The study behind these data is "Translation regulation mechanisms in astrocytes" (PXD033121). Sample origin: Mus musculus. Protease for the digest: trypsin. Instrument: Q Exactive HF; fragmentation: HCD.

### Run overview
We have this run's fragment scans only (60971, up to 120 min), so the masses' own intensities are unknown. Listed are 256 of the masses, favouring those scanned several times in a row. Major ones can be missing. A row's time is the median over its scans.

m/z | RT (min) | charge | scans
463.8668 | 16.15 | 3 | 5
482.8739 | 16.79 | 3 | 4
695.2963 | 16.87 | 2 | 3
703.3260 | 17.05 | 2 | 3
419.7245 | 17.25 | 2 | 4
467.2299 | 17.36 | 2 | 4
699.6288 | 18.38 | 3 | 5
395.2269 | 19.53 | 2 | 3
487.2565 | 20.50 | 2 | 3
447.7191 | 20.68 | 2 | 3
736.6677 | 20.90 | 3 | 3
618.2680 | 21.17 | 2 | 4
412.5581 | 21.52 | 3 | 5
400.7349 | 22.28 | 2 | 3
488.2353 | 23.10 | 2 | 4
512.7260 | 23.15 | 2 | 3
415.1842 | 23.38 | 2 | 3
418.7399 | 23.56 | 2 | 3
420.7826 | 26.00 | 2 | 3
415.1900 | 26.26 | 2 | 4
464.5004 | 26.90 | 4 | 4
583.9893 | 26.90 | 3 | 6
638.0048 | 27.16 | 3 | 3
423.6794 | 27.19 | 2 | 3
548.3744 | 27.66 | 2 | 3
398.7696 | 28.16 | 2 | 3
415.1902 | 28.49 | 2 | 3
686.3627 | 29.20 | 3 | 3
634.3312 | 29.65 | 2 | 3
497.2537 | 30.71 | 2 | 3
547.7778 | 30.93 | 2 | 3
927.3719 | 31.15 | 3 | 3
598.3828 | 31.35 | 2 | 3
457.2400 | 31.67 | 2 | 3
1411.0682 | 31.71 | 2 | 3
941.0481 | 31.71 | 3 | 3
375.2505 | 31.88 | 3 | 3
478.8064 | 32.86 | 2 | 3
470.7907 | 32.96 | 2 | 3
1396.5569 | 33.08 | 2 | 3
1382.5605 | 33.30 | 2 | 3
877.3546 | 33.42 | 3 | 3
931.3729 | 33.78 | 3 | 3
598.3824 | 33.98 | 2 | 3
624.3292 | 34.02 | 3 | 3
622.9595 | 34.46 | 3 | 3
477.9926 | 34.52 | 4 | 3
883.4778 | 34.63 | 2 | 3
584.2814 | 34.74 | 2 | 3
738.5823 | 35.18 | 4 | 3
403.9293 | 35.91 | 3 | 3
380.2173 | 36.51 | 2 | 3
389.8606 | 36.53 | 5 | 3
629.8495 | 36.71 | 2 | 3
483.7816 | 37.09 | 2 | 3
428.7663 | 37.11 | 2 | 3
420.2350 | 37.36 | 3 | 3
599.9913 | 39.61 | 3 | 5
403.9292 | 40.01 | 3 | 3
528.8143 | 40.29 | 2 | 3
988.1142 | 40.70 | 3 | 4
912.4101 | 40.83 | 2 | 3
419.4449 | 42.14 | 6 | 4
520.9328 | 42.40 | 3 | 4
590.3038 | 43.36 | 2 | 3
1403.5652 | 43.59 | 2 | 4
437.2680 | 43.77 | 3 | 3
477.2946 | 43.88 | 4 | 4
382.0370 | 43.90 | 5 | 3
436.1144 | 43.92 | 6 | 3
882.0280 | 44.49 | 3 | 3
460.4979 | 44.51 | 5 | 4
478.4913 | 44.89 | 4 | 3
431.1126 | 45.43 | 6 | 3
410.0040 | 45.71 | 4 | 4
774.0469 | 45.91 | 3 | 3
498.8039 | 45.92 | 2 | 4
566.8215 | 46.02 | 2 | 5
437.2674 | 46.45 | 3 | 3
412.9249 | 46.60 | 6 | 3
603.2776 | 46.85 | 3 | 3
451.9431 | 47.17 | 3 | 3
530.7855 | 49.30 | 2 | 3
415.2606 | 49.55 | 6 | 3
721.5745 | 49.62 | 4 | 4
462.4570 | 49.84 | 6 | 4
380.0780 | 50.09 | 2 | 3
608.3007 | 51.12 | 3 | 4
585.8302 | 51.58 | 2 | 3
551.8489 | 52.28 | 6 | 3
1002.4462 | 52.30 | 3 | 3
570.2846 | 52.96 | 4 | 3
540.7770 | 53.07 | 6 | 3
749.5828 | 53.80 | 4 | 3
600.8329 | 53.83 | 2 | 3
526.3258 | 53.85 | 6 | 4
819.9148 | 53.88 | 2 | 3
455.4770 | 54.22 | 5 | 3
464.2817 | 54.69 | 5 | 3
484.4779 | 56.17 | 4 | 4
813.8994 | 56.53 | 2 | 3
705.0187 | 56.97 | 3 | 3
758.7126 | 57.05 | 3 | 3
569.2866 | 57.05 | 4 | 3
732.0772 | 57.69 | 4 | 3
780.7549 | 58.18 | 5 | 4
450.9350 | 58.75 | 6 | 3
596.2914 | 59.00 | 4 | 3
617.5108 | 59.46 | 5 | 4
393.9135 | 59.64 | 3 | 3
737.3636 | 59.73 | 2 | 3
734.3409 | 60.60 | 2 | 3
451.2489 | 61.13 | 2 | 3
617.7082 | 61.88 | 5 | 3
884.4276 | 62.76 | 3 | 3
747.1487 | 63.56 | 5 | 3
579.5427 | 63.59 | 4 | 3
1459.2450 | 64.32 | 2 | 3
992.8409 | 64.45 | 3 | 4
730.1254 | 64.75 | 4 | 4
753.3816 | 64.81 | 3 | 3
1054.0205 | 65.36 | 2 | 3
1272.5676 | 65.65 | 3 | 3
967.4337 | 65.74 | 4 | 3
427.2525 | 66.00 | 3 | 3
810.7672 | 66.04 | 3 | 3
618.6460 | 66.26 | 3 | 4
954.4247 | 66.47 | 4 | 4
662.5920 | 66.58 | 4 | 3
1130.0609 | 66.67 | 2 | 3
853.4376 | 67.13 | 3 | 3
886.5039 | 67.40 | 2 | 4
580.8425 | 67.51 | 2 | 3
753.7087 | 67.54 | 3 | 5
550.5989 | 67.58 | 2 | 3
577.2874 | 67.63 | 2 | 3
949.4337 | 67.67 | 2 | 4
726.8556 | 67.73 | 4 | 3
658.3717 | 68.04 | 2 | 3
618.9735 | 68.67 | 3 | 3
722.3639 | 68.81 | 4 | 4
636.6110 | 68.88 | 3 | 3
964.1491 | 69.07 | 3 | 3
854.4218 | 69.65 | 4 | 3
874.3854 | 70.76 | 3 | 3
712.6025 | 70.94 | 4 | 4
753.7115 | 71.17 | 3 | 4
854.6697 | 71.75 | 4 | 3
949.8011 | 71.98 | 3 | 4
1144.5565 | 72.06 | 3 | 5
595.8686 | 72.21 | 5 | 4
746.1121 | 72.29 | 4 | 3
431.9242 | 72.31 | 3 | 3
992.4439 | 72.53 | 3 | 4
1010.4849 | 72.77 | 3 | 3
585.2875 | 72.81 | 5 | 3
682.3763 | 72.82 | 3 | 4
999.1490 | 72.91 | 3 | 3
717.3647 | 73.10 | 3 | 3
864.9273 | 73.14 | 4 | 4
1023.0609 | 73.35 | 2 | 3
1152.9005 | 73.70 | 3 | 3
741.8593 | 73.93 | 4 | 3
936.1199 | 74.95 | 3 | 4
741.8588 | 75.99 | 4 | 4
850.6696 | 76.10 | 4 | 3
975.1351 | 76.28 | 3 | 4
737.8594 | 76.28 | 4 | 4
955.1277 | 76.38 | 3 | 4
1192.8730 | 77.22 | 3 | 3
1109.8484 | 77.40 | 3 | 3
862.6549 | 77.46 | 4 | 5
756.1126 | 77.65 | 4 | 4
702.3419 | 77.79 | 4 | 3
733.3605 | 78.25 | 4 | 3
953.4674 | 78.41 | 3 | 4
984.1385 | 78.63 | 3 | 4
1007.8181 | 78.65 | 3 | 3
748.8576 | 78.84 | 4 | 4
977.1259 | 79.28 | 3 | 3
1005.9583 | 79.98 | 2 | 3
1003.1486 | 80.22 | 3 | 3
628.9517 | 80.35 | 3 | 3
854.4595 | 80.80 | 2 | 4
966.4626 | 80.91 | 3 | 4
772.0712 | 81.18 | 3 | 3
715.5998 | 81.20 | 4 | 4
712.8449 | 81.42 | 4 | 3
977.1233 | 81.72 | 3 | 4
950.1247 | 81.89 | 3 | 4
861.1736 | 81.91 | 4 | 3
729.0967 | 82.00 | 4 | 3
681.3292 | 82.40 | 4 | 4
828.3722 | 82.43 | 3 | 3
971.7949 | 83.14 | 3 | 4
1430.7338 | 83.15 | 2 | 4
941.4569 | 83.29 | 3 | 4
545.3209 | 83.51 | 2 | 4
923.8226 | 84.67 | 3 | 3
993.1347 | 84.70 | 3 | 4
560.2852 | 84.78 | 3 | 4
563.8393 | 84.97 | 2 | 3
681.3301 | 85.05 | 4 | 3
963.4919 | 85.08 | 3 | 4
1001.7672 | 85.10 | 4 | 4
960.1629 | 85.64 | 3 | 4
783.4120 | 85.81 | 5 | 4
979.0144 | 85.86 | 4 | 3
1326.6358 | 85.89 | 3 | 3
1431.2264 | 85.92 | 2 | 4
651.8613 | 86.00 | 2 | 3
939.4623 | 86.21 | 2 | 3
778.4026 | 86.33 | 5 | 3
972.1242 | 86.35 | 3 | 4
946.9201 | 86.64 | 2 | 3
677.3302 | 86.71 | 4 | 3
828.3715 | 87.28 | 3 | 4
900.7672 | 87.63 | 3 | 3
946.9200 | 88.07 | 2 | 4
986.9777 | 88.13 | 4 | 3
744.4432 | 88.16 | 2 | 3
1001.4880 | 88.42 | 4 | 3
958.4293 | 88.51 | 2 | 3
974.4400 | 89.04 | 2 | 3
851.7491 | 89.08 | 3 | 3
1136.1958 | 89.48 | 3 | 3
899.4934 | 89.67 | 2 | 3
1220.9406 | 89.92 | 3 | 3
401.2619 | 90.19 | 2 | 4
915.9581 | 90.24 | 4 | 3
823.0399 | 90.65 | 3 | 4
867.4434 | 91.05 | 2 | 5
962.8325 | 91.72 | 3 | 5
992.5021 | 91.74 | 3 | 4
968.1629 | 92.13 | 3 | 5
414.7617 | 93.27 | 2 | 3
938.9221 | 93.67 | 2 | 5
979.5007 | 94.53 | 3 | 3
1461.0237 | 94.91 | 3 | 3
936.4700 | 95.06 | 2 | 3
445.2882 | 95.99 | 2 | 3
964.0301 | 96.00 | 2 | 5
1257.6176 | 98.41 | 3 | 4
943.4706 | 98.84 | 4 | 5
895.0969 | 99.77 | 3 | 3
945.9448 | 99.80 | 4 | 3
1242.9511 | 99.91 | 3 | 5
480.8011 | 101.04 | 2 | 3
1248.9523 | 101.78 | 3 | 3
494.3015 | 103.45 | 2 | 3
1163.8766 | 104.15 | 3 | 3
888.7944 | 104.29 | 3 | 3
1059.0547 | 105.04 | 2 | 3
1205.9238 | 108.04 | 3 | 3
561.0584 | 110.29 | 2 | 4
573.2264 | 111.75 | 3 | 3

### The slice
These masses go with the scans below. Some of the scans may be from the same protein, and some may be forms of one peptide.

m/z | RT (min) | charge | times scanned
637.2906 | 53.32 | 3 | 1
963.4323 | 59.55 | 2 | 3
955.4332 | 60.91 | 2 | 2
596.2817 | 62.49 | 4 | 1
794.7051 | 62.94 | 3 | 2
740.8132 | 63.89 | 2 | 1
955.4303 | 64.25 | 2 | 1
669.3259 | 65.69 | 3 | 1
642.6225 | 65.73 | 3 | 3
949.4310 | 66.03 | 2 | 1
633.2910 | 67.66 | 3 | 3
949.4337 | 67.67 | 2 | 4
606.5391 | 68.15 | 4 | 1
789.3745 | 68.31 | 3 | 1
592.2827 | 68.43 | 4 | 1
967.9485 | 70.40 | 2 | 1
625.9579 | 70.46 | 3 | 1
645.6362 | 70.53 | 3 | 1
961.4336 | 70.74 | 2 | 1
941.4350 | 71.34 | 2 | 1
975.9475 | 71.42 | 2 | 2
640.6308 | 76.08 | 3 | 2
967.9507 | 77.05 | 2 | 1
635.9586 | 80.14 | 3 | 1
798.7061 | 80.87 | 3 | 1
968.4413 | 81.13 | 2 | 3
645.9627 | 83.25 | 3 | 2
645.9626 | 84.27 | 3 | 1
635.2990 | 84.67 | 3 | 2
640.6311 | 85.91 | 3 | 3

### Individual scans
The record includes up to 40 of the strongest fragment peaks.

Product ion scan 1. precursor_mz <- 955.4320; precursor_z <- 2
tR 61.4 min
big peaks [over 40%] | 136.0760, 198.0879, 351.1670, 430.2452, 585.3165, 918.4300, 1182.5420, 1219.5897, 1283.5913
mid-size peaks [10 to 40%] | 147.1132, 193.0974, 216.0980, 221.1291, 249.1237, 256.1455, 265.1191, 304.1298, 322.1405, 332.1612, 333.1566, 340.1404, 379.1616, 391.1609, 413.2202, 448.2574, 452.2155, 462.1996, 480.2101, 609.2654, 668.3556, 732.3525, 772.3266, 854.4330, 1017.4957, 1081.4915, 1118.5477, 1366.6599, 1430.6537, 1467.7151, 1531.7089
Fragment matches: y(1) +K 147.1132, y(3) +W(ox)V 448.2574, y(4) +H 585.3165, y(5) +M(ox) 732.3525, y(6) +W 918.4300, y(7) +Y 1081.4915, y(8) +T 1182.5420, y(9) +T 1283.5913, y(10) +F 1430.6537, y(11) +T 1531.7089, b(3) +ASG 216.0980, b(4) +Y 379.1616, b(5) +T 480.2101, y(3)-H2O 430.2452, y(5)-CH4SO 668.3556, y(6)-CH4SO 854.4330, y(7)-CH4SO 1017.4957, y(8)-CH4SO 1118.5477, y(9)-CH4SO 1219.5897, y(10)-CH4SO 1366.6599, y(11)-CH4SO 1467.7151, b(3)-H2O 198.0879, b(5)-H2O 462.1996, b(6)-H2O 609.2654, a(4) 351.1670, a(5) 452.2155, int TF-CO 221.1291, int TF 249.1237, int YT 265.1191, int GYT-H2O 304.1298, int GYT 322.1405, int HW(ox) 340.1404, Imm-Y 136.0760
Best match: ASGYTFTTYWM(ox)HW(ox)VK - 70%
Protein: ScFv 6H8 protein (scFv 6H8, Q7TQM2), if the peptide is right

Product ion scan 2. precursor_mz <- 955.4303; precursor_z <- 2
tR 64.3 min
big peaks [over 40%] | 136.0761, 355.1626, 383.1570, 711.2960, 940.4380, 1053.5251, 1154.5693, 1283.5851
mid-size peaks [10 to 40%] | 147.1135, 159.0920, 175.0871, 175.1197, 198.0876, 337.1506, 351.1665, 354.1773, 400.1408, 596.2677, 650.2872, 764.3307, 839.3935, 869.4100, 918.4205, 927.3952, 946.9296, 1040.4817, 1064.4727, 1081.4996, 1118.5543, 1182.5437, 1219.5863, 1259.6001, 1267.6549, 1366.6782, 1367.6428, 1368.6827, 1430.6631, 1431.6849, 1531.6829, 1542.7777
Fragment matches: y(1) +K 147.1135, y(6) 918.4205, y(7) +Y 1081.4996, y(8) +T 1182.5437, y(9) +T 1283.5851, y(10) +F 1430.6631, y(11) +T 1531.6829, y(7)-NH3 1064.4727, y(9)-CH4SO 1219.5863, b(3)-H2O 198.0876, parent-NH3++ 946.9296, Imm-Y 136.0761, Imm-W 159.0920
Best match: ASGYTFTTYW(ox)M(ox)HWVK - 30%; or ASGYTFTTYWM(ox)HW(ox)VK - 30%; or ASGYTFTTYWM(ox)H(ox)WVK - 10%
Protein: ScFv 6H8 protein (scFv 6H8, Q7TQM2), if the peptide is right

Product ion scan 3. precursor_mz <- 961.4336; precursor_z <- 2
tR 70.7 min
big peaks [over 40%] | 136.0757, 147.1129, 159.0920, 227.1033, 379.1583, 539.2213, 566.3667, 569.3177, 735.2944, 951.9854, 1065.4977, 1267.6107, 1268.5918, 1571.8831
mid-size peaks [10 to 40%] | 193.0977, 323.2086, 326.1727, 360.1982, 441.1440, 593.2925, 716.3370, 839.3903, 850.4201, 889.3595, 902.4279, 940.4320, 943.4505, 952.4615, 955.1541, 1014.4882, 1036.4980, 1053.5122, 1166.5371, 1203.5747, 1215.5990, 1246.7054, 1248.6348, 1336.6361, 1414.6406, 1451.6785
Fragment matches: y(1) +K 147.1129, y(4) +HWV 569.3177, y(6) +WM(ox) 902.4279, y(7) +Y 1065.4977, y(8) +T 1166.5371, y(9) +T 1267.6107, y(10) +F 1414.6406, b(4) 379.1583, Imm-Y 136.0757, Imm-W 159.0920
Best match: ASGYT(fo)FTTYWM(ox)HWVK - 65%; or AS(fo)GYTFTTYWM(ox)HWVK - 10%; or (fo)-ASGYTFTTYWM(ox)HWVK - 5%
Protein: ScFv 6H8 protein (scFv 6H8, Q7TQM2), if the peptide is right

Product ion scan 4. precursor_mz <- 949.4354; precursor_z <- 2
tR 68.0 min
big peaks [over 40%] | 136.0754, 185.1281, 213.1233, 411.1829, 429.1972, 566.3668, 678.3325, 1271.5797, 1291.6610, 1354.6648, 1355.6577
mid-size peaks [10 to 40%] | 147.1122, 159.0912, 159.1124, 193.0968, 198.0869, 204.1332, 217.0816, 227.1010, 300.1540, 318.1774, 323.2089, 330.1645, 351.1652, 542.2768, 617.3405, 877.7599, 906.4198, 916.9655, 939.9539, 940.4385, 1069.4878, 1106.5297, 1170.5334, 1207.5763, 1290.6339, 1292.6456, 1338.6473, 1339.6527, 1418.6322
Fragment matches: y(1) +K 147.1122, y(6) 906.4198, y(7) +Y 1069.4878, y(8) +T 1170.5334, y(9) +T 1271.5797, y(10) +F 1418.6322, y(8)-CH4SO 1106.5297, y(9)-CH4SO 1207.5763, b(3)-H2O 198.0869, Imm-Y 136.0754, Imm-W 159.0912
Best match: ASGYTFTTYWM(ox)HW(kyn)VK - 20%; or ASGYTFTTYW(kyn)M(ox)HWVK - 20%
Protein: ScFv 6H8 protein (scFv 6H8, Q7TQM2), if the peptide is right

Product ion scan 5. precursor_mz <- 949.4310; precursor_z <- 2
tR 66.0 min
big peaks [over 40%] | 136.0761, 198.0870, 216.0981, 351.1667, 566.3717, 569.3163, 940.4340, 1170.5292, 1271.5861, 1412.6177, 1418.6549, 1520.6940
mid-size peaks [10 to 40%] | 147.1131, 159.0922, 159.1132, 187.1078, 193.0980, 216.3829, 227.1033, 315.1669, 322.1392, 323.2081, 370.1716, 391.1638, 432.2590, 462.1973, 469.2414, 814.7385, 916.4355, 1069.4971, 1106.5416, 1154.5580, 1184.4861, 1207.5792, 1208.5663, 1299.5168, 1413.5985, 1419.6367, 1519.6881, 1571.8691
Fragment matches: y(1) +K 147.1131, y(3) +WV 432.2590, y(4) +H 569.3163, y(7) +YW(kyn)M(ox) 1069.4971, y(8) +T 1170.5292, y(9) +T 1271.5861, y(10) +F 1418.6549, y(11) +T 1519.6881, b(3) +ASG 216.0981, y(8)-CH4SO 1106.5416, b(3)-H2O 198.0870, b(5)-H2O 462.1973, parent-H2O++ 940.4340, int GYT 322.1392, Imm-Y 136.0761, Imm-W 159.0922, y(11) 13C 1520.6940
Best match: ASGYTFTTYW(kyn)M(ox)HWVK - 90%
Protein: ScFv 6H8 protein (scFv 6H8, Q7TQM2)

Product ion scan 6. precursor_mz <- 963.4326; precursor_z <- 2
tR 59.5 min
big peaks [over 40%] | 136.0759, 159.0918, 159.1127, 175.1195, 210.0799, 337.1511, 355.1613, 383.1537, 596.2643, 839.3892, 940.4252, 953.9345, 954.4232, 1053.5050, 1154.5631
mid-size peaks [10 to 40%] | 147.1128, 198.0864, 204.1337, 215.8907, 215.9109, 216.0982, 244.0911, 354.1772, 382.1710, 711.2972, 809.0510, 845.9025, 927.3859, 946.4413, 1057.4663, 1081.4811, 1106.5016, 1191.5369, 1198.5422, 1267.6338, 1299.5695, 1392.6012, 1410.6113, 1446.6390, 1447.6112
Fragment matches: y(1) +K 147.1128, y(8) 1198.5422, y(9) +T 1299.5695, y(10) +F 1446.6390, b(3) +ASG 216.0982, b(3)-H2O 198.0864, parent-H2O++ 954.4232, Imm-Y 136.0759, Imm-W 159.0918
Best match: ASGYTFTTYWM(ox)HW(diox)VK - 20%; or ASGYTFTTYW(diox)M(ox)HWVK - 15%
Protein: ScFv 6H8 protein (scFv 6H8, Q7TQM2), if the peptide is right

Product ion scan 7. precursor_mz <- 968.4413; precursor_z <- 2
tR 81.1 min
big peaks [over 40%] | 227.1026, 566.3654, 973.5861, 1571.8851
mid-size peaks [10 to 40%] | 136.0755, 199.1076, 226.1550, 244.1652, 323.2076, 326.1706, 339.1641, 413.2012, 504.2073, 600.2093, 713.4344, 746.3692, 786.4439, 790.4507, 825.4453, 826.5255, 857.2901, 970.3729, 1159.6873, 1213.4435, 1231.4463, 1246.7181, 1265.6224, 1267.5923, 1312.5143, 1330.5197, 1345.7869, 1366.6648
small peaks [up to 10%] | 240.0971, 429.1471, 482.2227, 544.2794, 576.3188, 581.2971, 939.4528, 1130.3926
Fragment matches: y(9) 1267.5923, b(3)-H2O 240.0971, b(5)-H2O 504.2073, Imm-Y 136.0755
Best match: (ac)-ASGYTFTTYWM(ox)HWVK - 30%
Protein: ScFv 6H8 protein (scFv 6H8, Q7TQM2), if the peptide is right

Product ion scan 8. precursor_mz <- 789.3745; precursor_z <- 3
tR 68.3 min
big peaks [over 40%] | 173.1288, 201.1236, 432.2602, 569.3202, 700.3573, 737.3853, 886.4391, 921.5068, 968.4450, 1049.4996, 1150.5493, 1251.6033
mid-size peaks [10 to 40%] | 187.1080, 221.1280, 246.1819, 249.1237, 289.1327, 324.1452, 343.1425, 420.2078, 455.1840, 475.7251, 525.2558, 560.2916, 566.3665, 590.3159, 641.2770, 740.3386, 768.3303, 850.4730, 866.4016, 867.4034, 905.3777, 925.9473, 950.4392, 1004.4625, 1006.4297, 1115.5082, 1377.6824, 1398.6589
Fragment matches: y(2) +VK 246.1819, y(3) +W 432.2602, y(4) +H 569.3202, y(5) +M 700.3573, y(6) +W 886.4391, y(7) +Y 1049.4996, y(7)++ 525.2558, y(8) +T 1150.5493, y(9) +T 1251.6033, y(10) +F 1398.6589, b(2) +LS 201.1236, b(5) +C(cam)KA 560.2916, b(8) +SGY 867.4034, b(9) +T 968.4450, b(10) +F 1115.5082, b(3)-H2O 343.1425, b(9)-H2O 950.4392, b(9)-H2O++ 475.7251, a(2) 173.1288, int TF-CO 221.1280, int TF 249.1237, int C(cam)K 289.1327, int HW 324.1452, int WMH 455.1840
Best match: LSC(cam)KASGYTFTTYWMHWVK - 99%
Protein: ScFv 6H8 protein (scFv 6H8, Q7TQM2)

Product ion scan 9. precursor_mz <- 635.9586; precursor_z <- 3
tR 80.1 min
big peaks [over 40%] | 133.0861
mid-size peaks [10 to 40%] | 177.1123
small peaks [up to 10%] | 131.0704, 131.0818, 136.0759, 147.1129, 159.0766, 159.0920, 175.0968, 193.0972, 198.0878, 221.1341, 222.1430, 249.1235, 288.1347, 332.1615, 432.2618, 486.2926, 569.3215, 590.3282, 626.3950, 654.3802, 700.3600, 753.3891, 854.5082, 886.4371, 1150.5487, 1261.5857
Fragment matches: y(1) +K 147.1129, y(3) +WV 432.2618, y(4) +H 569.3215, y(5) +M 700.3600, y(6) +W 886.4371, y(8) +TY 1150.5487, b(2) +AS 159.0766, y(9)-H2O 1261.5857, b(3)-H2O 198.0878, a(2) 131.0818, Imm-Y 136.0759, Imm-W 159.0920
Best match: ASGYTFT(fo)TYWMHWVK - 30%; or ASGYT(fo)FTTYWMHWVK - 5%
Protein: ScFv 6H8 protein (scFv 6H8, Q7TQM2), if the peptide is right

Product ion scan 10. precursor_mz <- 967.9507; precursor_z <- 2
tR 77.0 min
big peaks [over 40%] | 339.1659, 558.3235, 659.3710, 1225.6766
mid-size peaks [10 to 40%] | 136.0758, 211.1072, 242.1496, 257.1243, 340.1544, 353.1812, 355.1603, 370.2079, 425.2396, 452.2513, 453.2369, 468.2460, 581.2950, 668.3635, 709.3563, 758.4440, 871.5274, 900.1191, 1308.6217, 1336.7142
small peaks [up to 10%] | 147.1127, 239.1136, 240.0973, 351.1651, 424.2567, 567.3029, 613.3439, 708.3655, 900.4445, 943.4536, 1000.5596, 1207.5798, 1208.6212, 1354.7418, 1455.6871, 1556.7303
Fragment matches: y(1) +K 147.1127, y(6) 943.4536, y(8) +TY 1207.5798, y(9) +T 1308.6217, y(10) +F 1455.6871, y(11) +T 1556.7303, Imm-Y 136.0758
Best match: ASGYTFTTYWM(cam)HWVK - 25%; or ASGYTFTTYWMH(cam)WVK - 15%
Protein: ScFv 6H8 protein (scFv 6H8, Q7TQM2), if the peptide is right

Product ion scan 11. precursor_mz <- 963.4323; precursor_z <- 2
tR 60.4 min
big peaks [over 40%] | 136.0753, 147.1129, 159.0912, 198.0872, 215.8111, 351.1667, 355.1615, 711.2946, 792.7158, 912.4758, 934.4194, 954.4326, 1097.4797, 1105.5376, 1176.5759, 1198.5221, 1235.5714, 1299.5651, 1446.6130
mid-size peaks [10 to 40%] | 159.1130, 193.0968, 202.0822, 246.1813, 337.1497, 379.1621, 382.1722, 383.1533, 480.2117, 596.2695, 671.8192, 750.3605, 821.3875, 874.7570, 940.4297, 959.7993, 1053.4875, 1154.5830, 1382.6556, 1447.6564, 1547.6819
Fragment matches: y(1) +K 147.1129, y(2) +V 246.1813, y(6) 934.4194, y(7) +Y 1097.4797, y(8) +T 1198.5221, y(9) +T 1299.5651, y(11) +TF 1547.6819, b(4) 379.1621, b(5) +T 480.2117, y(9)-CH4SO 1235.5714, b(3)-H2O 198.0872, a(4) 351.1667, parent-H2O++ 954.4326, Imm-Y 136.0753, Imm-W 159.0912
Best match: ASGYTFTTYWM(ox)HW(diox)VK - 45%; or ASGYTFTTYW(diox)M(ox)HWVK - 40%
Protein: ScFv 6H8 protein (scFv 6H8, Q7TQM2)

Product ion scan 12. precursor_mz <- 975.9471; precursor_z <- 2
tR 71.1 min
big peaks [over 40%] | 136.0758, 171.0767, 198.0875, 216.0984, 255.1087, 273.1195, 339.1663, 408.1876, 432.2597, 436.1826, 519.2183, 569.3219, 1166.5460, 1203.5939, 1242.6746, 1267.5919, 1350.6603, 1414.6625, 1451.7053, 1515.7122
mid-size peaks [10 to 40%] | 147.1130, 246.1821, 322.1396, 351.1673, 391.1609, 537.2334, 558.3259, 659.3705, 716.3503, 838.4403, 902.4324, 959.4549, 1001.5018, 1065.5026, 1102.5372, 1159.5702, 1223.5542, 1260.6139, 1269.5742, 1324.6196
Relative to scan 5, this peptide measures about 53.03 Da heavier. Shared peaks include that scan's y(1), y(3) and y(4).
Fragment matches: y(1) +K 147.1130, y(2) +V 246.1821, y(3) +W 432.2597, y(4) +H 569.3219, y(5) +M(ox) 716.3503, y(6) +W 902.4324, y(7) +Y 1065.5026, y(8) +T 1166.5460, y(9) +T 1267.5919, y(10) +F 1414.6625, y(11) +T 1515.7122, b(2) +(cam)-AS 216.0984, b(3) +G 273.1195, b(4) +Y 436.1826, b(5) +T 537.2334, y(6)-CH4SO 838.4403, y(7)-CH4SO 1001.5018, y(9)-CH4SO 1203.5939, y(10)-CH4SO 1350.6603, y(11)-CH4SO 1451.7053, b(2)-H2O 198.0875, b(3)-H2O 255.1087, b(5)-H2O 519.2183, a(4) 408.1876, int GYT 322.1396, Imm-Y 136.0758
Best match: (cam)-ASGYTFTTYWM(ox)HWVK - 75%
Protein: ScFv 6H8 protein (scFv 6H8, Q7TQM2), if the peptide is right

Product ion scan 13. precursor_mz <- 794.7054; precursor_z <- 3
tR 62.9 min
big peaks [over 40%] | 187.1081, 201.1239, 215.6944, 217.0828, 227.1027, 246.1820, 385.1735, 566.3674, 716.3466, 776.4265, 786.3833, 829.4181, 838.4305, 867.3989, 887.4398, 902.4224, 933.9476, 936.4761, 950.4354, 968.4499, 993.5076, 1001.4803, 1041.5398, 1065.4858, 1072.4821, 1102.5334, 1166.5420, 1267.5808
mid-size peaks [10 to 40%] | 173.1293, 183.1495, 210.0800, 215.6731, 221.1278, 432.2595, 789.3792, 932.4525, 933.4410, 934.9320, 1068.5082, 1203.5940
Relative to scan 8, this peptide measures about 15.99 Da heavier. The peaks in common include that scan's b(2), b(8), b(9), y(2) and y(3). Shifted by that mass: scan 8's y(5) to 716.3466, y(6) to 902.4224, y(7) to 1065.4858, y(8) to 1166.5420, y(9) to 1267.5808.
Fragment matches: y(2) +VK 246.1820, y(3) +W 432.2595, y(5) +M(ox)H 716.3466, y(6) +W 902.4224, y(7) +Y 1065.4858, y(8) +T 1166.5420, y(9) +T 1267.5808, b(2) +LS 201.1239, b(8) 867.3989, b(9) +T 968.4499, y(6)-CH4SO 838.4305, y(9)-CH4SO 1203.5940, b(9)-H2O 950.4354, a(2) 173.1293
Best match: LSC(cam)KASGYTFTTYWM(ox)HWVK - 98%
Protein: ScFv 6H8 protein (scFv 6H8, Q7TQM2)

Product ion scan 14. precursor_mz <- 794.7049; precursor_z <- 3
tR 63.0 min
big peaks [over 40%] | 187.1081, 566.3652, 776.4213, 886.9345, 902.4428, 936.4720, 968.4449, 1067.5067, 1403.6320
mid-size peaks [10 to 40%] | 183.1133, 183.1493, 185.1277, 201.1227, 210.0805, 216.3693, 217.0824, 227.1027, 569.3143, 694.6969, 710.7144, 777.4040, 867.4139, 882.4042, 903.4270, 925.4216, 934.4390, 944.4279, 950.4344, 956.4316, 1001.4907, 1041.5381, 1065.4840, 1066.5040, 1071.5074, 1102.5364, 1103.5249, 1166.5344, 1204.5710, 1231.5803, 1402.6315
The same precursor as scan 13 and at about the same time. Recurring here: scan 13's b(2), b(8), b(9), y(6), y(7) and y(8).
Fragment matches: y(4) 569.3143, y(6) +WM(ox) 902.4428, y(7) +Y 1065.4840, y(8) +T 1166.5344, b(2) +LS 201.1227, b(8) 867.4139, b(9) +T 968.4449, y(7)-CH4SO 1001.4907, y(8)-CH4SO 1102.5364, b(2)-H2O 183.1133, b(9)-H2O 950.4344
Best match: LSC(cam)KASGYTFTTYWM(ox)HWVK - 90%
Protein: ScFv 6H8 protein (scFv 6H8, Q7TQM2)

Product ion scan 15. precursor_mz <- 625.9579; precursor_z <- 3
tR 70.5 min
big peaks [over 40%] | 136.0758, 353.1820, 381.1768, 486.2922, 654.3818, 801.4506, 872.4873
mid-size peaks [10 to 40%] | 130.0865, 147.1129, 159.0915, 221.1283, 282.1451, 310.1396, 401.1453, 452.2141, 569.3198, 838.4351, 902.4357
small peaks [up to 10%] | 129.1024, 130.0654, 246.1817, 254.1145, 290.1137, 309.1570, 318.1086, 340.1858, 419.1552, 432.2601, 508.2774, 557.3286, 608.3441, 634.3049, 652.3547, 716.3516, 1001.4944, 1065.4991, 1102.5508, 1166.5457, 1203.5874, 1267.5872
Relative to scan 5, this peptide measures about 22.00 Da lighter. Recurring here: that scan's y(1), y(3) and y(4).
Fragment matches: y(1) +K 147.1129, y(2) +V 246.1817, y(3) +W 432.2601, y(4) +H 569.3198, y(5) +M(ox) 716.3516, y(6) +W 902.4357, y(7) +Y 1065.4991, y(8) +T 1166.5457, y(9) +T 1267.5872, y(9)++ 634.3049, y(1)-H2O 129.1024, y(1)-NH3 130.0865, y(5)-CH4SO 652.3547, y(6)-CH4SO 838.4351, y(7)-CH4SO 1001.4944, y(8)-CH4SO 1102.5508, y(9)-CH4SO 1203.5874, Imm-Y 136.0758, Imm-W 159.0915
Best match: ASGYT(-h2o)FTTYWM(ox)HWVK - 55%; or AS(-h2o)GYTFTTYWM(ox)HWVK - 30%
Protein: ScFv 6H8 protein (scFv 6H8, Q7TQM2)

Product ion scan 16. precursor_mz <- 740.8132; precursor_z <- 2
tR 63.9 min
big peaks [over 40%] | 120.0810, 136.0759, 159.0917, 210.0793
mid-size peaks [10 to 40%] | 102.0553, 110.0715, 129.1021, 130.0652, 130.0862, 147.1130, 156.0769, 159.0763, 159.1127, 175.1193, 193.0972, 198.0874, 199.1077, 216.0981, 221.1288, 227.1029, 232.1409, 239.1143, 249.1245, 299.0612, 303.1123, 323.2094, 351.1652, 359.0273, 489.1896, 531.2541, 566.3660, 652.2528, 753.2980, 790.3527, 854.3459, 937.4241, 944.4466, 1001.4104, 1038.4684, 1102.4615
Against scan 5, the neutral mass is about 417.24 Da lighter. The peaks in common include that scan's b(3). Moved by the same mass: scan 5's y(7) to 652.2528 (y(4) here), y(8) to 753.2980 (y(5) here), y(9) to 854.3459 (y(6) here), y(10) to 1001.4104 (y(7) here), y(11) to 1102.4615 (y(8) here).
Fragment matches: y(1) +H 156.0769, y(2) +M(ox) 303.1123, y(3) +W 489.1896, y(4) +Y 652.2528, y(5) +T 753.2980, y(6) +T 854.3459, y(7) +F 1001.4104, y(8) +T 1102.4615, b(2) +AS 159.0763, b(3) +G 216.0981, y(2)-CH4SO 239.1143, y(6)-CH4SO 790.3527, y(8)-CH4SO 1038.4684, b(3)-H2O 198.0874, int TF-CO 221.1288, int TF 249.1245, Imm-H 110.0715, Imm-F 120.0810, Imm-Y 136.0759, Imm-W 159.0917
Best match: ASGYTFTTYWM(ox)H - 98%
Protein: ScFv 6H8 protein (scFv 6H8, Q7TQM2)

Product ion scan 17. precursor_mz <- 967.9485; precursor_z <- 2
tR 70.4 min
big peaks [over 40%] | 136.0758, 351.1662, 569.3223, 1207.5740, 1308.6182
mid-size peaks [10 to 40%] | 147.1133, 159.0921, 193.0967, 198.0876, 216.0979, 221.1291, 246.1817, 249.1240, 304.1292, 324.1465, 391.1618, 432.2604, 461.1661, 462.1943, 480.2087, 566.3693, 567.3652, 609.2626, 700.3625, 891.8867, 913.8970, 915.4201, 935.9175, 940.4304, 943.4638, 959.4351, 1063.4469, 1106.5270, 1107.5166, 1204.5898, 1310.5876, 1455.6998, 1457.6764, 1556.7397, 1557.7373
Fragment matches: y(1) +K 147.1133, y(2) +V 246.1817, y(3) +W 432.2604, y(4) +H 569.3223, y(6) +WM(cam) 943.4638, y(7) +Y 1106.5270, y(8) +T 1207.5740, y(9) +T 1308.6182, y(10) +F 1455.6998, y(11) +T 1556.7397, b(3) +ASG 216.0979, b(5) +YT 480.2087, b(3)-H2O 198.0876, b(5)-H2O 462.1943, b(6)-H2O 609.2626, parent-NH3++ 959.4351, int TF-CO 221.1291, int TF 249.1240, int HW 324.1465, Imm-Y 136.0758, Imm-W 159.0921, y(11) 13C 1557.7373
Best match: ASGYTFTTYWM(cam)HWVK - 40%
Protein: ScFv 6H8 protein (scFv 6H8, Q7TQM2), if the peptide is right

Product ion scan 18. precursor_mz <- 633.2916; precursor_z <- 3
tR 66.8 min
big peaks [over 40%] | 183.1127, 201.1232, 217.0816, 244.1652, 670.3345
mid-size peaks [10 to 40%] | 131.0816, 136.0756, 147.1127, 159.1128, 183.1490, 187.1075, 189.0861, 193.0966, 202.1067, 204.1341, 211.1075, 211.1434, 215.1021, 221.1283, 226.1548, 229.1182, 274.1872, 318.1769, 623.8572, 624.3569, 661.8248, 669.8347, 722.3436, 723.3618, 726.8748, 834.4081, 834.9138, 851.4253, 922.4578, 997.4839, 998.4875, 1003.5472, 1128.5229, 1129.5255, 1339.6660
Fragment matches: nothing assigned
Best match: no peptide assigned

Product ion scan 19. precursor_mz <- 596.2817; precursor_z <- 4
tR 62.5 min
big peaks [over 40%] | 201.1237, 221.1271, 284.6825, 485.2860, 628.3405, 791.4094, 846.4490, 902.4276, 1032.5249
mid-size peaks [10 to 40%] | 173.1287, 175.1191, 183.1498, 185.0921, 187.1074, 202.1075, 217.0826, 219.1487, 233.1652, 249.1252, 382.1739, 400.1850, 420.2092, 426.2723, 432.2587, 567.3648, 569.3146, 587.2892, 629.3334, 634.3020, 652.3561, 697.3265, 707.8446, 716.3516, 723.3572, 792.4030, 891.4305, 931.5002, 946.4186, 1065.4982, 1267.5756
The same neutral mass as scan 13, at another charge and at about the same time. Shared peaks include that scan's b(2), y(3), y(5), y(6), y(7) and y(9).
Fragment matches: y(3) +WVK 432.2587, y(4) +H 569.3146, y(5) +M(ox) 716.3516, y(6) +W 902.4276, y(7) +Y 1065.4982, y(9) +TT 1267.5756, y(9)++ 634.3020, y(10)++ +F 707.8446, b(2) +LS 201.1237, y(5)-CH4SO 652.3561, a(2) 173.1287
Best match: LSC(cam)KASGYTFTTYWM(ox)HWVK - 90%
Protein: ScFv 6H8 protein (scFv 6H8, Q7TQM2)

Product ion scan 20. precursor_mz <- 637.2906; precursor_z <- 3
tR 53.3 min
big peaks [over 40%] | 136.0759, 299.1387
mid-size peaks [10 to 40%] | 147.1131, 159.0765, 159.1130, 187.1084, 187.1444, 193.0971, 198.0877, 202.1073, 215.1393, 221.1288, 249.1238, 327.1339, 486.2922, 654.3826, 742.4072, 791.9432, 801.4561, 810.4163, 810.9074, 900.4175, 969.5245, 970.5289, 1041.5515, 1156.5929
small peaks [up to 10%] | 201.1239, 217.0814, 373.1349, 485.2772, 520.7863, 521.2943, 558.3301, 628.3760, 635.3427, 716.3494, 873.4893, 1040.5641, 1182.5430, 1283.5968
Fragment matches: y(1) +K 147.1131, y(5) 716.3494, y(8) +TYW(ox) 1182.5430, y(9) +T 1283.5968, b(2) +AS 159.0765, b(3)-H2O 198.0877, Imm-Y 136.0759
Best match: ASGYTFTTYW(ox)M(ox)HWVK - 30%
Protein: ScFv 6H8 protein (scFv 6H8, Q7TQM2), if the peptide is right

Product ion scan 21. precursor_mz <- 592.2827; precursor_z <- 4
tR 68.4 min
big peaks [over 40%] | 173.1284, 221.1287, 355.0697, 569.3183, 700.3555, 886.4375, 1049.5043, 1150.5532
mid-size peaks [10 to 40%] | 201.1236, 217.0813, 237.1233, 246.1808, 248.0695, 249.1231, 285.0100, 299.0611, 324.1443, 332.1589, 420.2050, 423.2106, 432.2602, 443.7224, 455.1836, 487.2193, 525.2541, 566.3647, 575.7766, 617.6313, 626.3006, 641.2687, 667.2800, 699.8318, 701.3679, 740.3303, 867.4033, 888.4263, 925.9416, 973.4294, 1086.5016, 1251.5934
Same neutral mass as scan 8, at another charge and at about the same time. Recurring here: that scan's y(3), y(4), y(5), y(6), y(7), y(7)++, y(8) and y(9).
Fragment matches: y(2) +VK 246.1808, y(3) +W 432.2602, y(4) +H 569.3183, y(5) +M 700.3555, y(6) +W 886.4375, y(6)++ 443.7224, y(7) +Y 1049.5043, y(7)++ 525.2541, y(8) +T 1150.5532, y(8)++ 575.7766, y(9) +T 1251.5934, y(9)++ 626.3006, y(10)++ +F 699.8318, b(2) +LS 201.1236, b(8) 867.4033, a(2) 173.1284, int TF-CO 221.1287, int SC(cam) 248.0695, int TF 249.1231, int HW 324.1443, int HWV 423.2106, int WMH 455.1836, int WMHW 641.2687
Best match: LSC(cam)KASGYTFTTYWMHWVK - 99%
Protein: ScFv 6H8 protein (scFv 6H8, Q7TQM2)

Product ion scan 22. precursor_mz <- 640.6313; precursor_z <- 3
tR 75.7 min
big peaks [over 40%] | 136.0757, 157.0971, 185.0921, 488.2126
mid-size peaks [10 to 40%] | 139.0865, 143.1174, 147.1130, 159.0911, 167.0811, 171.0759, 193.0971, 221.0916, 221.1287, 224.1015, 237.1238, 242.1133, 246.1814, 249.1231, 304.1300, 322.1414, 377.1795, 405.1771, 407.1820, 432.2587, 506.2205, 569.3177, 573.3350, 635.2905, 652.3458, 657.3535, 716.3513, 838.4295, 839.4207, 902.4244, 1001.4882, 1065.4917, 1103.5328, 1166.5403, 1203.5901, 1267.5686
Compared with scan 5, the neutral mass is about 22.02 Da heavier. The peaks in common include scan 5's y(1), y(3) and y(4).
Fragment matches: y(1) +K 147.1130, y(2) +V 246.1814, y(3) +W 432.2587, y(4) +H 569.3177, y(5) +M(ox) 716.3513, y(6) +W 902.4244, y(7) +Y 1065.4917, y(8) +T 1166.5403, y(9) +T 1267.5686, b(2) +(+26)-AS 185.0921, b(3) +G 242.1133, b(4) +Y 405.1771, b(5) +T 506.2205, y(6)-CH4SO 838.4295, y(7)-CH4SO 1001.4882, y(9)-CH4SO 1203.5901, b(2)-H2O 167.0811, b(3)-H2O 224.1015, b(5)-H2O 488.2126, b(6)-H2O 635.2905, a(2) 157.0971, a(4) 377.1795, int GY-CO 193.0971, int GY 221.0916, int TF-CO 221.1287, int TF 249.1231, Imm-Y 136.0757, Imm-W 159.0911
Best match: (+26)-ASGYTFTTYWM(ox)HWVK - 90%
Protein: ScFv 6H8 protein (scFv 6H8, Q7TQM2)

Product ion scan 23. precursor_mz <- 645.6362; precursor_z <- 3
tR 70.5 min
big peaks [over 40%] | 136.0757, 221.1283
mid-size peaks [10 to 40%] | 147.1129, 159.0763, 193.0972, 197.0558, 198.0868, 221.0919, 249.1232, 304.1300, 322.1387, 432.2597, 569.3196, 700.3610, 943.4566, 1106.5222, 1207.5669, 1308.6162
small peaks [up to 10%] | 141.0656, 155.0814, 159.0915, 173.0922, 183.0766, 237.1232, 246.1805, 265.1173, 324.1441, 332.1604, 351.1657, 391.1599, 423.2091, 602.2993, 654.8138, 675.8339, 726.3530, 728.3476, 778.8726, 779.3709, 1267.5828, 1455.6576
Fragment matches: y(1) +K 147.1129, y(2) +V 246.1805, y(3) +W 432.2597, y(4) +H 569.3196, y(6) +WM(cam) 943.4566, y(7) +Y 1106.5222, y(8) +T 1207.5669, y(9) +T 1308.6162, y(9)++ 654.8138, y(10)++ +F 728.3476, y(11)++ +T 778.8726, b(2) +AS 159.0763, b(2)-H2O 141.0656, b(3)-H2O 198.0868, int GY-CO 193.0972, int GY 221.0919, int TF-CO 221.1283, int YT-CO 237.1232, int TF 249.1232, int YT 265.1173, int GYT-H2O 304.1300, int GYT 322.1387, int HW 324.1441, Imm-Y 136.0757, Imm-W 159.0915, y(11)++ 13C 779.3709
Best match: ASGYTFTTYWM(cam)HWVK - 35%
Protein: ScFv 6H8 protein (scFv 6H8, Q7TQM2), if the peptide is right

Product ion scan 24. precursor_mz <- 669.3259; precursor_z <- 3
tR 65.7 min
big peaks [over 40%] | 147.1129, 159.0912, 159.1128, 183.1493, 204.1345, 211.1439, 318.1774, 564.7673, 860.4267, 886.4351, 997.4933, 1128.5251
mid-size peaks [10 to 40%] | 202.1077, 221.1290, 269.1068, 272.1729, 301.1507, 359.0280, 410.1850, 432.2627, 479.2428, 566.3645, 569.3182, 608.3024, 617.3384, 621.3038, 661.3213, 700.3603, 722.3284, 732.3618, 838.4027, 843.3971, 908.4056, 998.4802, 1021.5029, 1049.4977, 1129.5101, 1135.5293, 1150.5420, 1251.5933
Relative to scan 8, the neutral mass is about 360.15 Da lighter. Recurring here: that scan's y(3), y(4), y(5), y(6), y(7), y(8) and y(9). Moved by the same mass: that scan's b(9) to 608.3024 (b(6) here).
Fragment matches: y(1) +K 147.1129, y(3) +WV 432.2627, y(4) +H 569.3182, y(5) +M 700.3603, y(6) +W 886.4351, y(7) +Y 1049.4977, y(8) +T 1150.5420, y(9) +T 1251.5933, b(6) 608.3024, b(9)++ +FTT 479.2428, b(8)-H2O 838.4027, Imm-W 159.0912
Best match: KASGYTFTTYWMHWVK - 99%
Protein: ScFv 6H8 protein (scFv 6H8, Q7TQM2)

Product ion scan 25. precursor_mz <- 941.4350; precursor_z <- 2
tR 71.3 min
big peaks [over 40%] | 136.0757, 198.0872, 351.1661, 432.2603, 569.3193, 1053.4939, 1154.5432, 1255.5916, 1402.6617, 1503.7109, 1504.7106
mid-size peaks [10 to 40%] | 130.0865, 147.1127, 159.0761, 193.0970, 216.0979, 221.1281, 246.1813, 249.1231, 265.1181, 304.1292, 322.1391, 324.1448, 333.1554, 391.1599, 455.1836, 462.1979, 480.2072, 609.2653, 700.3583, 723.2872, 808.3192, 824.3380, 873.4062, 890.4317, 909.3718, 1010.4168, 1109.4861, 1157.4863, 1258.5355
Relative to scan 5, the neutral mass is about 15.99 Da lighter. Recurring here: scan 5's b(3), y(1), y(3) and y(4). Shifted by that mass: scan 5's y(7) to 1053.4939, y(8) to 1154.5432, y(9) to 1255.5916, y(10) to 1402.6617, y(11) to 1503.7109.
Fragment matches: y(1) +K 147.1127, y(2) +V 246.1813, y(3) +W 432.2603, y(4) +H 569.3193, y(5) +M 700.3583, y(6) +W(kyn) 890.4317, y(7) +Y 1053.4939, y(8) +T 1154.5432, y(9) +T 1255.5916, y(10) +F 1402.6617, y(11) +T 1503.7109, b(2) +AS 159.0761, b(3) +G 216.0979, b(5) +YT 480.2072, y(1)-NH3 130.0865, y(6)-NH3 873.4062, b(3)-H2O 198.0872, b(5)-H2O 462.1979, b(6)-H2O 609.2653, int TF-CO 221.1281, int TF 249.1231, int YT 265.1181, int GYT-H2O 304.1292, int GYT 322.1391, int HW 324.1448, int MHW 455.1836, Imm-Y 136.0757, y(11) 13C 1504.7106
Best match: ASGYTFTTYW(kyn)MHWVK - 90%
Protein: ScFv 6H8 protein (scFv 6H8, Q7TQM2)

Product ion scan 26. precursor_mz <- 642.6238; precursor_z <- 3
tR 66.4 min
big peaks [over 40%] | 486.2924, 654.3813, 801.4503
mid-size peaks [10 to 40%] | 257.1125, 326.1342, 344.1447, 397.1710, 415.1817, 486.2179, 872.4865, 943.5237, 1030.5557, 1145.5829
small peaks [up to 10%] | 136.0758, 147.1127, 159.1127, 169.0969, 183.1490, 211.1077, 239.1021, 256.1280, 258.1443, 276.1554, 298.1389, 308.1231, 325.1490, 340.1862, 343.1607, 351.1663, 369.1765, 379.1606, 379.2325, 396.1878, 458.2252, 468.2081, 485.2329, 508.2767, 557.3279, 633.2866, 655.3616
Fragment matches: nothing assigned
Best match: unknown

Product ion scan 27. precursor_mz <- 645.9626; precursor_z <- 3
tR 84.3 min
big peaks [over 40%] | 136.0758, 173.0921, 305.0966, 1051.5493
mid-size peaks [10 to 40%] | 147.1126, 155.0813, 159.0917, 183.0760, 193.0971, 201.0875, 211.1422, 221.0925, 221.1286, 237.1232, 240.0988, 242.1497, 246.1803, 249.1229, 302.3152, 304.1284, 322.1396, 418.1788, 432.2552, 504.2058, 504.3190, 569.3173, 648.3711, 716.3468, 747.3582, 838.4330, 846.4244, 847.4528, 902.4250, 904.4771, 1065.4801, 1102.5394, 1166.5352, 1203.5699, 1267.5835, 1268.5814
Against scan 22, this peptide measures about 15.99 Da heavier. The peaks in common include that scan's y(2), y(3), y(4), y(5), y(6), y(7), y(8) and y(9). Shifted by that mass: that scan's b(2) to 201.0875.
Fragment matches: y(1) +K 147.1126, y(2) +V 246.1803, y(3) +W 432.2552, y(4) +H 569.3173, y(5) +M(ox) 716.3468, y(6) +W 902.4250, y(7) +Y 1065.4801, y(8) +T 1166.5352, y(9) +T 1267.5835, b(2) +(ac)-AS 201.0875, y(6)-CH4SO 838.4330, y(8)-CH4SO 1102.5394, b(2)-H2O 183.0760, b(3)-H2O 240.0988, b(5)-H2O 504.2058, a(2) 173.0921, int GY-CO 193.0971, int GY 221.0925, int TF-CO 221.1286, int TF 249.1229, int GYT-H2O 304.1284, int GYT 322.1396, Imm-Y 136.0758, Imm-W 159.0917, y(9) 13C 1268.5814
Best match: (ac)-ASGYTFTTYWM(ox)HWVK - 85%
Protein: ScFv 6H8 protein (scFv 6H8, Q7TQM2)

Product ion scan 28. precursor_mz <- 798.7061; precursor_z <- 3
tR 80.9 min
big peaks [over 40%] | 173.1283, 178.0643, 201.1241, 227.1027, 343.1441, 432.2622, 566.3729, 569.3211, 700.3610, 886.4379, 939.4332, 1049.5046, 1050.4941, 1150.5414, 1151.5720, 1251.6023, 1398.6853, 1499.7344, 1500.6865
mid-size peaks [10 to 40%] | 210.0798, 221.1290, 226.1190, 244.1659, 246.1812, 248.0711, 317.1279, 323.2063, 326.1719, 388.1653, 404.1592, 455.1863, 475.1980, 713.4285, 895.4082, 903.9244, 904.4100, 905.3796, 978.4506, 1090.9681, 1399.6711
Relative to scan 21, this peptide measures about 27.99 Da heavier. The peaks in common include that scan's y(2), y(3), y(4), y(5), y(6), y(7), y(8) and y(9). Moved by the same mass: scan 21's b(8) to 895.4082.
Fragment matches: y(2) +VK 246.1812, y(3) +W 432.2622, y(4) +H 569.3211, y(5) +M 700.3610, y(6) +W 886.4379, y(7) +Y 1049.5046, y(8) +T 1150.5414, y(9) +T 1251.6023, y(10) +F 1398.6853, y(11) +T 1499.7344, y(14)++ +SGY 903.9244, y(15)++ +A 939.4332, b(2) +LS 201.1241, b(8) 895.4082, b(3)-H2O 343.1441, b(9)-H2O 978.4506, b(15)-H2O++ 904.4100, a(2) 173.1283, int SC(cam) 248.0711, int C(cam)K(fo) 317.1279, int C(cam)K(fo)A 388.1653, int SC(cam)K(fo) 404.1592, int WMH 455.1863, int SC(cam)K(fo)A 475.1980
Best match: LSC(cam)K(fo)ASGYTFTTYWMHWVK - 60%; or (fo)-LSC(cam)KASGYTFTTYWMHWVK - 15%; or LS(fo)C(cam)KASGYTFTTYWMHWVK - 10%
Protein: ScFv 6H8 protein (scFv 6H8, Q7TQM2)

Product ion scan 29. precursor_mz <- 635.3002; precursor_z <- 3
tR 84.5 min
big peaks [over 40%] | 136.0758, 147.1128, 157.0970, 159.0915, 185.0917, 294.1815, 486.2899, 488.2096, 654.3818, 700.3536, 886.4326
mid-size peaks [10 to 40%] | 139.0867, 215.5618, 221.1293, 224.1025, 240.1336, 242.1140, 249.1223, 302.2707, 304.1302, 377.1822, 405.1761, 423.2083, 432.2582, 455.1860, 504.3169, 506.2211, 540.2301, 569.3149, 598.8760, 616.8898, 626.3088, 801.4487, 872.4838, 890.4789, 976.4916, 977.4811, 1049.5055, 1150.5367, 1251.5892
Relative to scan 22, the neutral mass is about 15.99 Da lighter. Shared peaks include that scan's b(2), b(3), b(4), b(5), y(1), y(3) and y(4). Shifted by that mass: that scan's y(5) to 700.3536, y(6) to 886.4326, y(7) to 1049.5055, y(8) to 1150.5367, y(9) to 1251.5892.
Fragment matches: y(1) +K 147.1128, y(3) +WV 432.2582, y(4) +H 569.3149, y(5) +M 700.3536, y(6) +W 886.4326, y(7) +Y 1049.5055, y(8) +T 1150.5367, y(9) +T 1251.5892, y(9)++ 626.3088, b(2) +(+26)-AS 185.0917, b(3) +G 242.1140, b(4) +Y 405.1761, b(5) +T 506.2211, b(3)-H2O 224.1025, b(5)-H2O 488.2096, a(2) 157.0970, a(4) 377.1822, int TF-CO 221.1293, int TF 249.1223, int HWV 423.2083, int WMH 455.1860, Imm-Y 136.0758, Imm-W 159.0915
Best match: (+26)-ASGYTFTTYWMHWVK - 90%
Protein: ScFv 6H8 protein (scFv 6H8, Q7TQM2)

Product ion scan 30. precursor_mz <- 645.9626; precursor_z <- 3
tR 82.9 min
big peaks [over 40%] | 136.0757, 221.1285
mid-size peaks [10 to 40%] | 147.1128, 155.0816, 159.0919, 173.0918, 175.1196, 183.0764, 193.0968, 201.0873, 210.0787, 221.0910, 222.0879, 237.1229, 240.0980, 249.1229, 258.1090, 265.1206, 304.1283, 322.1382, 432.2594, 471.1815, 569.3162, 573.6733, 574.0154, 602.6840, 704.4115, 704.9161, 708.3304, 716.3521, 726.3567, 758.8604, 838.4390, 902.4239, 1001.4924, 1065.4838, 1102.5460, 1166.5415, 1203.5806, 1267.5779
Same precursor as scan 27. Recurring here: scan 27's y(1), y(3), y(4), y(5), y(6), y(7), y(8) and y(9).
Fragment matches: y(1) +K 147.1128, y(3) +WV 432.2594, y(4) +H 569.3162, y(5) +M(ox) 716.3521, y(6) +W 902.4239, y(7) +Y 1065.4838, y(8) +T 1166.5415, y(9) +T 1267.5779, b(2) +(ac)-AS 201.0873, b(3) +G 258.1090, y(7)-CH4SO 1001.4924, y(8)-CH4SO 1102.5460, b(2)-H2O 183.0764, b(3)-H2O 240.0980, a(2) 173.0918, int GY-CO 193.0968, int GY 221.0910, int TF-CO 221.1285, int TF 249.1229, int GYT-H2O 304.1283, int GYT 322.1382, int WM(ox)H 471.1815, Imm-Y 136.0757, Imm-W 159.0919
Best match: (ac)-ASGYTFTTYWM(ox)HWVK - 85%
Protein: ScFv 6H8 protein (scFv 6H8, Q7TQM2)

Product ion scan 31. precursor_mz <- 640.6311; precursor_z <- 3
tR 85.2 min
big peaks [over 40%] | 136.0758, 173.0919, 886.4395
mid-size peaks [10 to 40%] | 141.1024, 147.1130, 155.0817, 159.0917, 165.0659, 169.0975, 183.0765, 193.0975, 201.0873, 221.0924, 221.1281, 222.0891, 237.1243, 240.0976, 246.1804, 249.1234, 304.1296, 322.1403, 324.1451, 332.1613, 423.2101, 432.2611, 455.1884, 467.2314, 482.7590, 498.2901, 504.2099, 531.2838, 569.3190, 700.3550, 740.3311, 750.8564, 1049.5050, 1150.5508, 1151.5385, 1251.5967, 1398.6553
Relative to scan 27, this peptide measures about 15.99 Da lighter. Shared peaks include that scan's b(2), y(1), y(2), y(3) and y(4). Shifted by that mass: scan 27's y(5) to 700.3550, y(6) to 886.4395, y(7) to 1049.5050, y(8) to 1150.5508, y(9) to 1251.5967.
Fragment matches: y(1) +K 147.1130, y(2) +V 246.1804, y(3) +W 432.2611, y(4) +H 569.3190, y(5) +M 700.3550, y(6) +W 886.4395, y(7) +Y 1049.5050, y(8) +T 1150.5508, y(9) +T 1251.5967, y(10) +F 1398.6553, b(2) +(ac)-AS 201.0873, b(2)-H2O 183.0765, b(3)-H2O 240.0976, b(5)-H2O 504.2099, a(2) 173.0919, int GY-CO 193.0975, int GY 221.0924, int TF-CO 221.1281, int TF 249.1234, int GYT-H2O 304.1296, int GYT 322.1403, int HW 324.1451, int WMH 455.1884, Imm-Y 136.0758, Imm-W 159.0917
Best match: (ac)-ASGYTFTTYWMHWVK - 85%
Protein: ScFv 6H8 protein (scFv 6H8, Q7TQM2)

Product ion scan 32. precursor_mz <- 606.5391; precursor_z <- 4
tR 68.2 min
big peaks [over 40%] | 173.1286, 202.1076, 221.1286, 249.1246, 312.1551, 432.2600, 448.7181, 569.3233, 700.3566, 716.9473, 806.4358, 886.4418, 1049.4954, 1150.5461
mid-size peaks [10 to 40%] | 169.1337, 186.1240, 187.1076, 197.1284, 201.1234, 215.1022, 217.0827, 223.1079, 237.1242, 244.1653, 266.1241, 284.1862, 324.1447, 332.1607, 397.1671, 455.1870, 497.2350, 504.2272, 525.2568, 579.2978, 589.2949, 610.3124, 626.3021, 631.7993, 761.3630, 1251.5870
Fragment matches: y(3) +WVK 432.2600, y(4) +H 569.3233, y(5) +M 700.3566, y(6) +W 886.4418, y(7) +Y 1049.4954, y(7)++ 525.2568, y(8) +T 1150.5461, y(9) +T 1251.5870, y(9)++ 626.3021, b(2) +LS 201.1234, b(7) 761.3630, b(9)-H2O++ 504.2272, a(2) 173.1286, int WMH 455.1870
Best match: LSC(cam)K(cam)ASGYTFTTYWMHWVK - 50%; or (cam)-LSC(cam)KASGYTFTTYWMHWVK - 20%
Protein: ScFv 6H8 protein (scFv 6H8, Q7TQM2), if the peptide is right

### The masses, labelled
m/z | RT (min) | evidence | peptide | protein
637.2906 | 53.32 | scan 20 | ASGYTFTTYW(ox)M(ox)HWVK (only a guess) | scFv 6H8, if the peptide is right
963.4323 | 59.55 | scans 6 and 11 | ASGYTFTTYWM(ox)HW(diox)VK (site uncertain) | scFv 6H8
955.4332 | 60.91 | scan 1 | ASGYTFTTYWM(ox)HW(ox)VK (uncertain) | scFv 6H8, if the peptide is right
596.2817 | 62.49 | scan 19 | LSC(cam)KASGYTFTTYWM(ox)HWVK | scFv 6H8
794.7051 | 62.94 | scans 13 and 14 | LSC(cam)KASGYTFTTYWM(ox)HWVK | scFv 6H8
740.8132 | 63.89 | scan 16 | ASGYTFTTYWM(ox)H | scFv 6H8
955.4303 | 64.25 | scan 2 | ASGYTFTTYW(ox)M(ox)HWVK (only a guess) | scFv 6H8, if the peptide is right
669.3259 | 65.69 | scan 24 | KASGYTFTTYWMHWVK | scFv 6H8
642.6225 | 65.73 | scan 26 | unlabelled | -
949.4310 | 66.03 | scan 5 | ASGYTFTTYW(kyn)M(ox)HWVK | scFv 6H8
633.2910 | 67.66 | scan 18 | unlabelled | -
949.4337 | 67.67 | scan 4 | ASGYTFTTYWM(ox)HW(kyn)VK (only a guess) | scFv 6H8, if the peptide is right
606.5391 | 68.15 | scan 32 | LSC(cam)K(cam)ASGYTFTTYWMHWVK (only a guess) | scFv 6H8, if the peptide is right
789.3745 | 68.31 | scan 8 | LSC(cam)KASGYTFTTYWMHWVK | scFv 6H8
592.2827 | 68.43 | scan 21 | LSC(cam)KASGYTFTTYWMHWVK | scFv 6H8
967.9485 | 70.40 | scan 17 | ASGYTFTTYWM(cam)HWVK (only a guess) | scFv 6H8, if the peptide is right
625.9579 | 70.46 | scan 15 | ASGYT(-h2o)FTTYWM(ox)HWVK (site uncertain) | scFv 6H8
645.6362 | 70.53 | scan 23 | ASGYTFTTYWM(cam)HWVK (only a guess) | scFv 6H8, if the peptide is right
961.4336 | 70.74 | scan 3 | ASGYT(fo)FTTYWM(ox)HWVK (uncertain) | scFv 6H8, if the peptide is right
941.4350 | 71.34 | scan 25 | ASGYTFTTYW(kyn)MHWVK | scFv 6H8
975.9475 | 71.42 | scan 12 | (cam)-ASGYTFTTYWM(ox)HWVK (uncertain) | scFv 6H8, if the peptide is right
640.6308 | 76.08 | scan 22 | (+26)-ASGYTFTTYWM(ox)HWVK | scFv 6H8
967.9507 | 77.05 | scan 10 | ASGYTFTTYWM(cam)HWVK (only a guess) | scFv 6H8, if the peptide is right
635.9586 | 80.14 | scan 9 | ASGYTFT(fo)TYWMHWVK (only a guess) | scFv 6H8, if the peptide is right
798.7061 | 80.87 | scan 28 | LSC(cam)K(fo)ASGYTFTTYWMHWVK (site uncertain) | scFv 6H8
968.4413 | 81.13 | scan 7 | (ac)-ASGYTFTTYWM(ox)HWVK (only a guess) | scFv 6H8, if the peptide is right
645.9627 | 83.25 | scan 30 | (ac)-ASGYTFTTYWM(ox)HWVK | scFv 6H8
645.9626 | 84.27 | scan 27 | (ac)-ASGYTFTTYWM(ox)HWVK | scFv 6H8
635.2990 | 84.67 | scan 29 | (+26)-ASGYTFTTYWMHWVK | scFv 6H8
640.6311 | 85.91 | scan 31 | (ac)-ASGYTFTTYWMHWVK | scFv 6H8

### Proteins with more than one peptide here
- Scans 5, 8, 11, 13, 14, 15, 16, 19, 21, 22, 24, 25, 27, 28, 29, 30 and 31: 4 peptides of ScFv 6H8 protein (scFv 6H8, Q7TQM2). These scans cover residues 20-38 of its 243 residues. Scans 1, 2, 3, 4, 6, 7, 9, 10, 12, 17, 20, 23 and 32 may belong here too.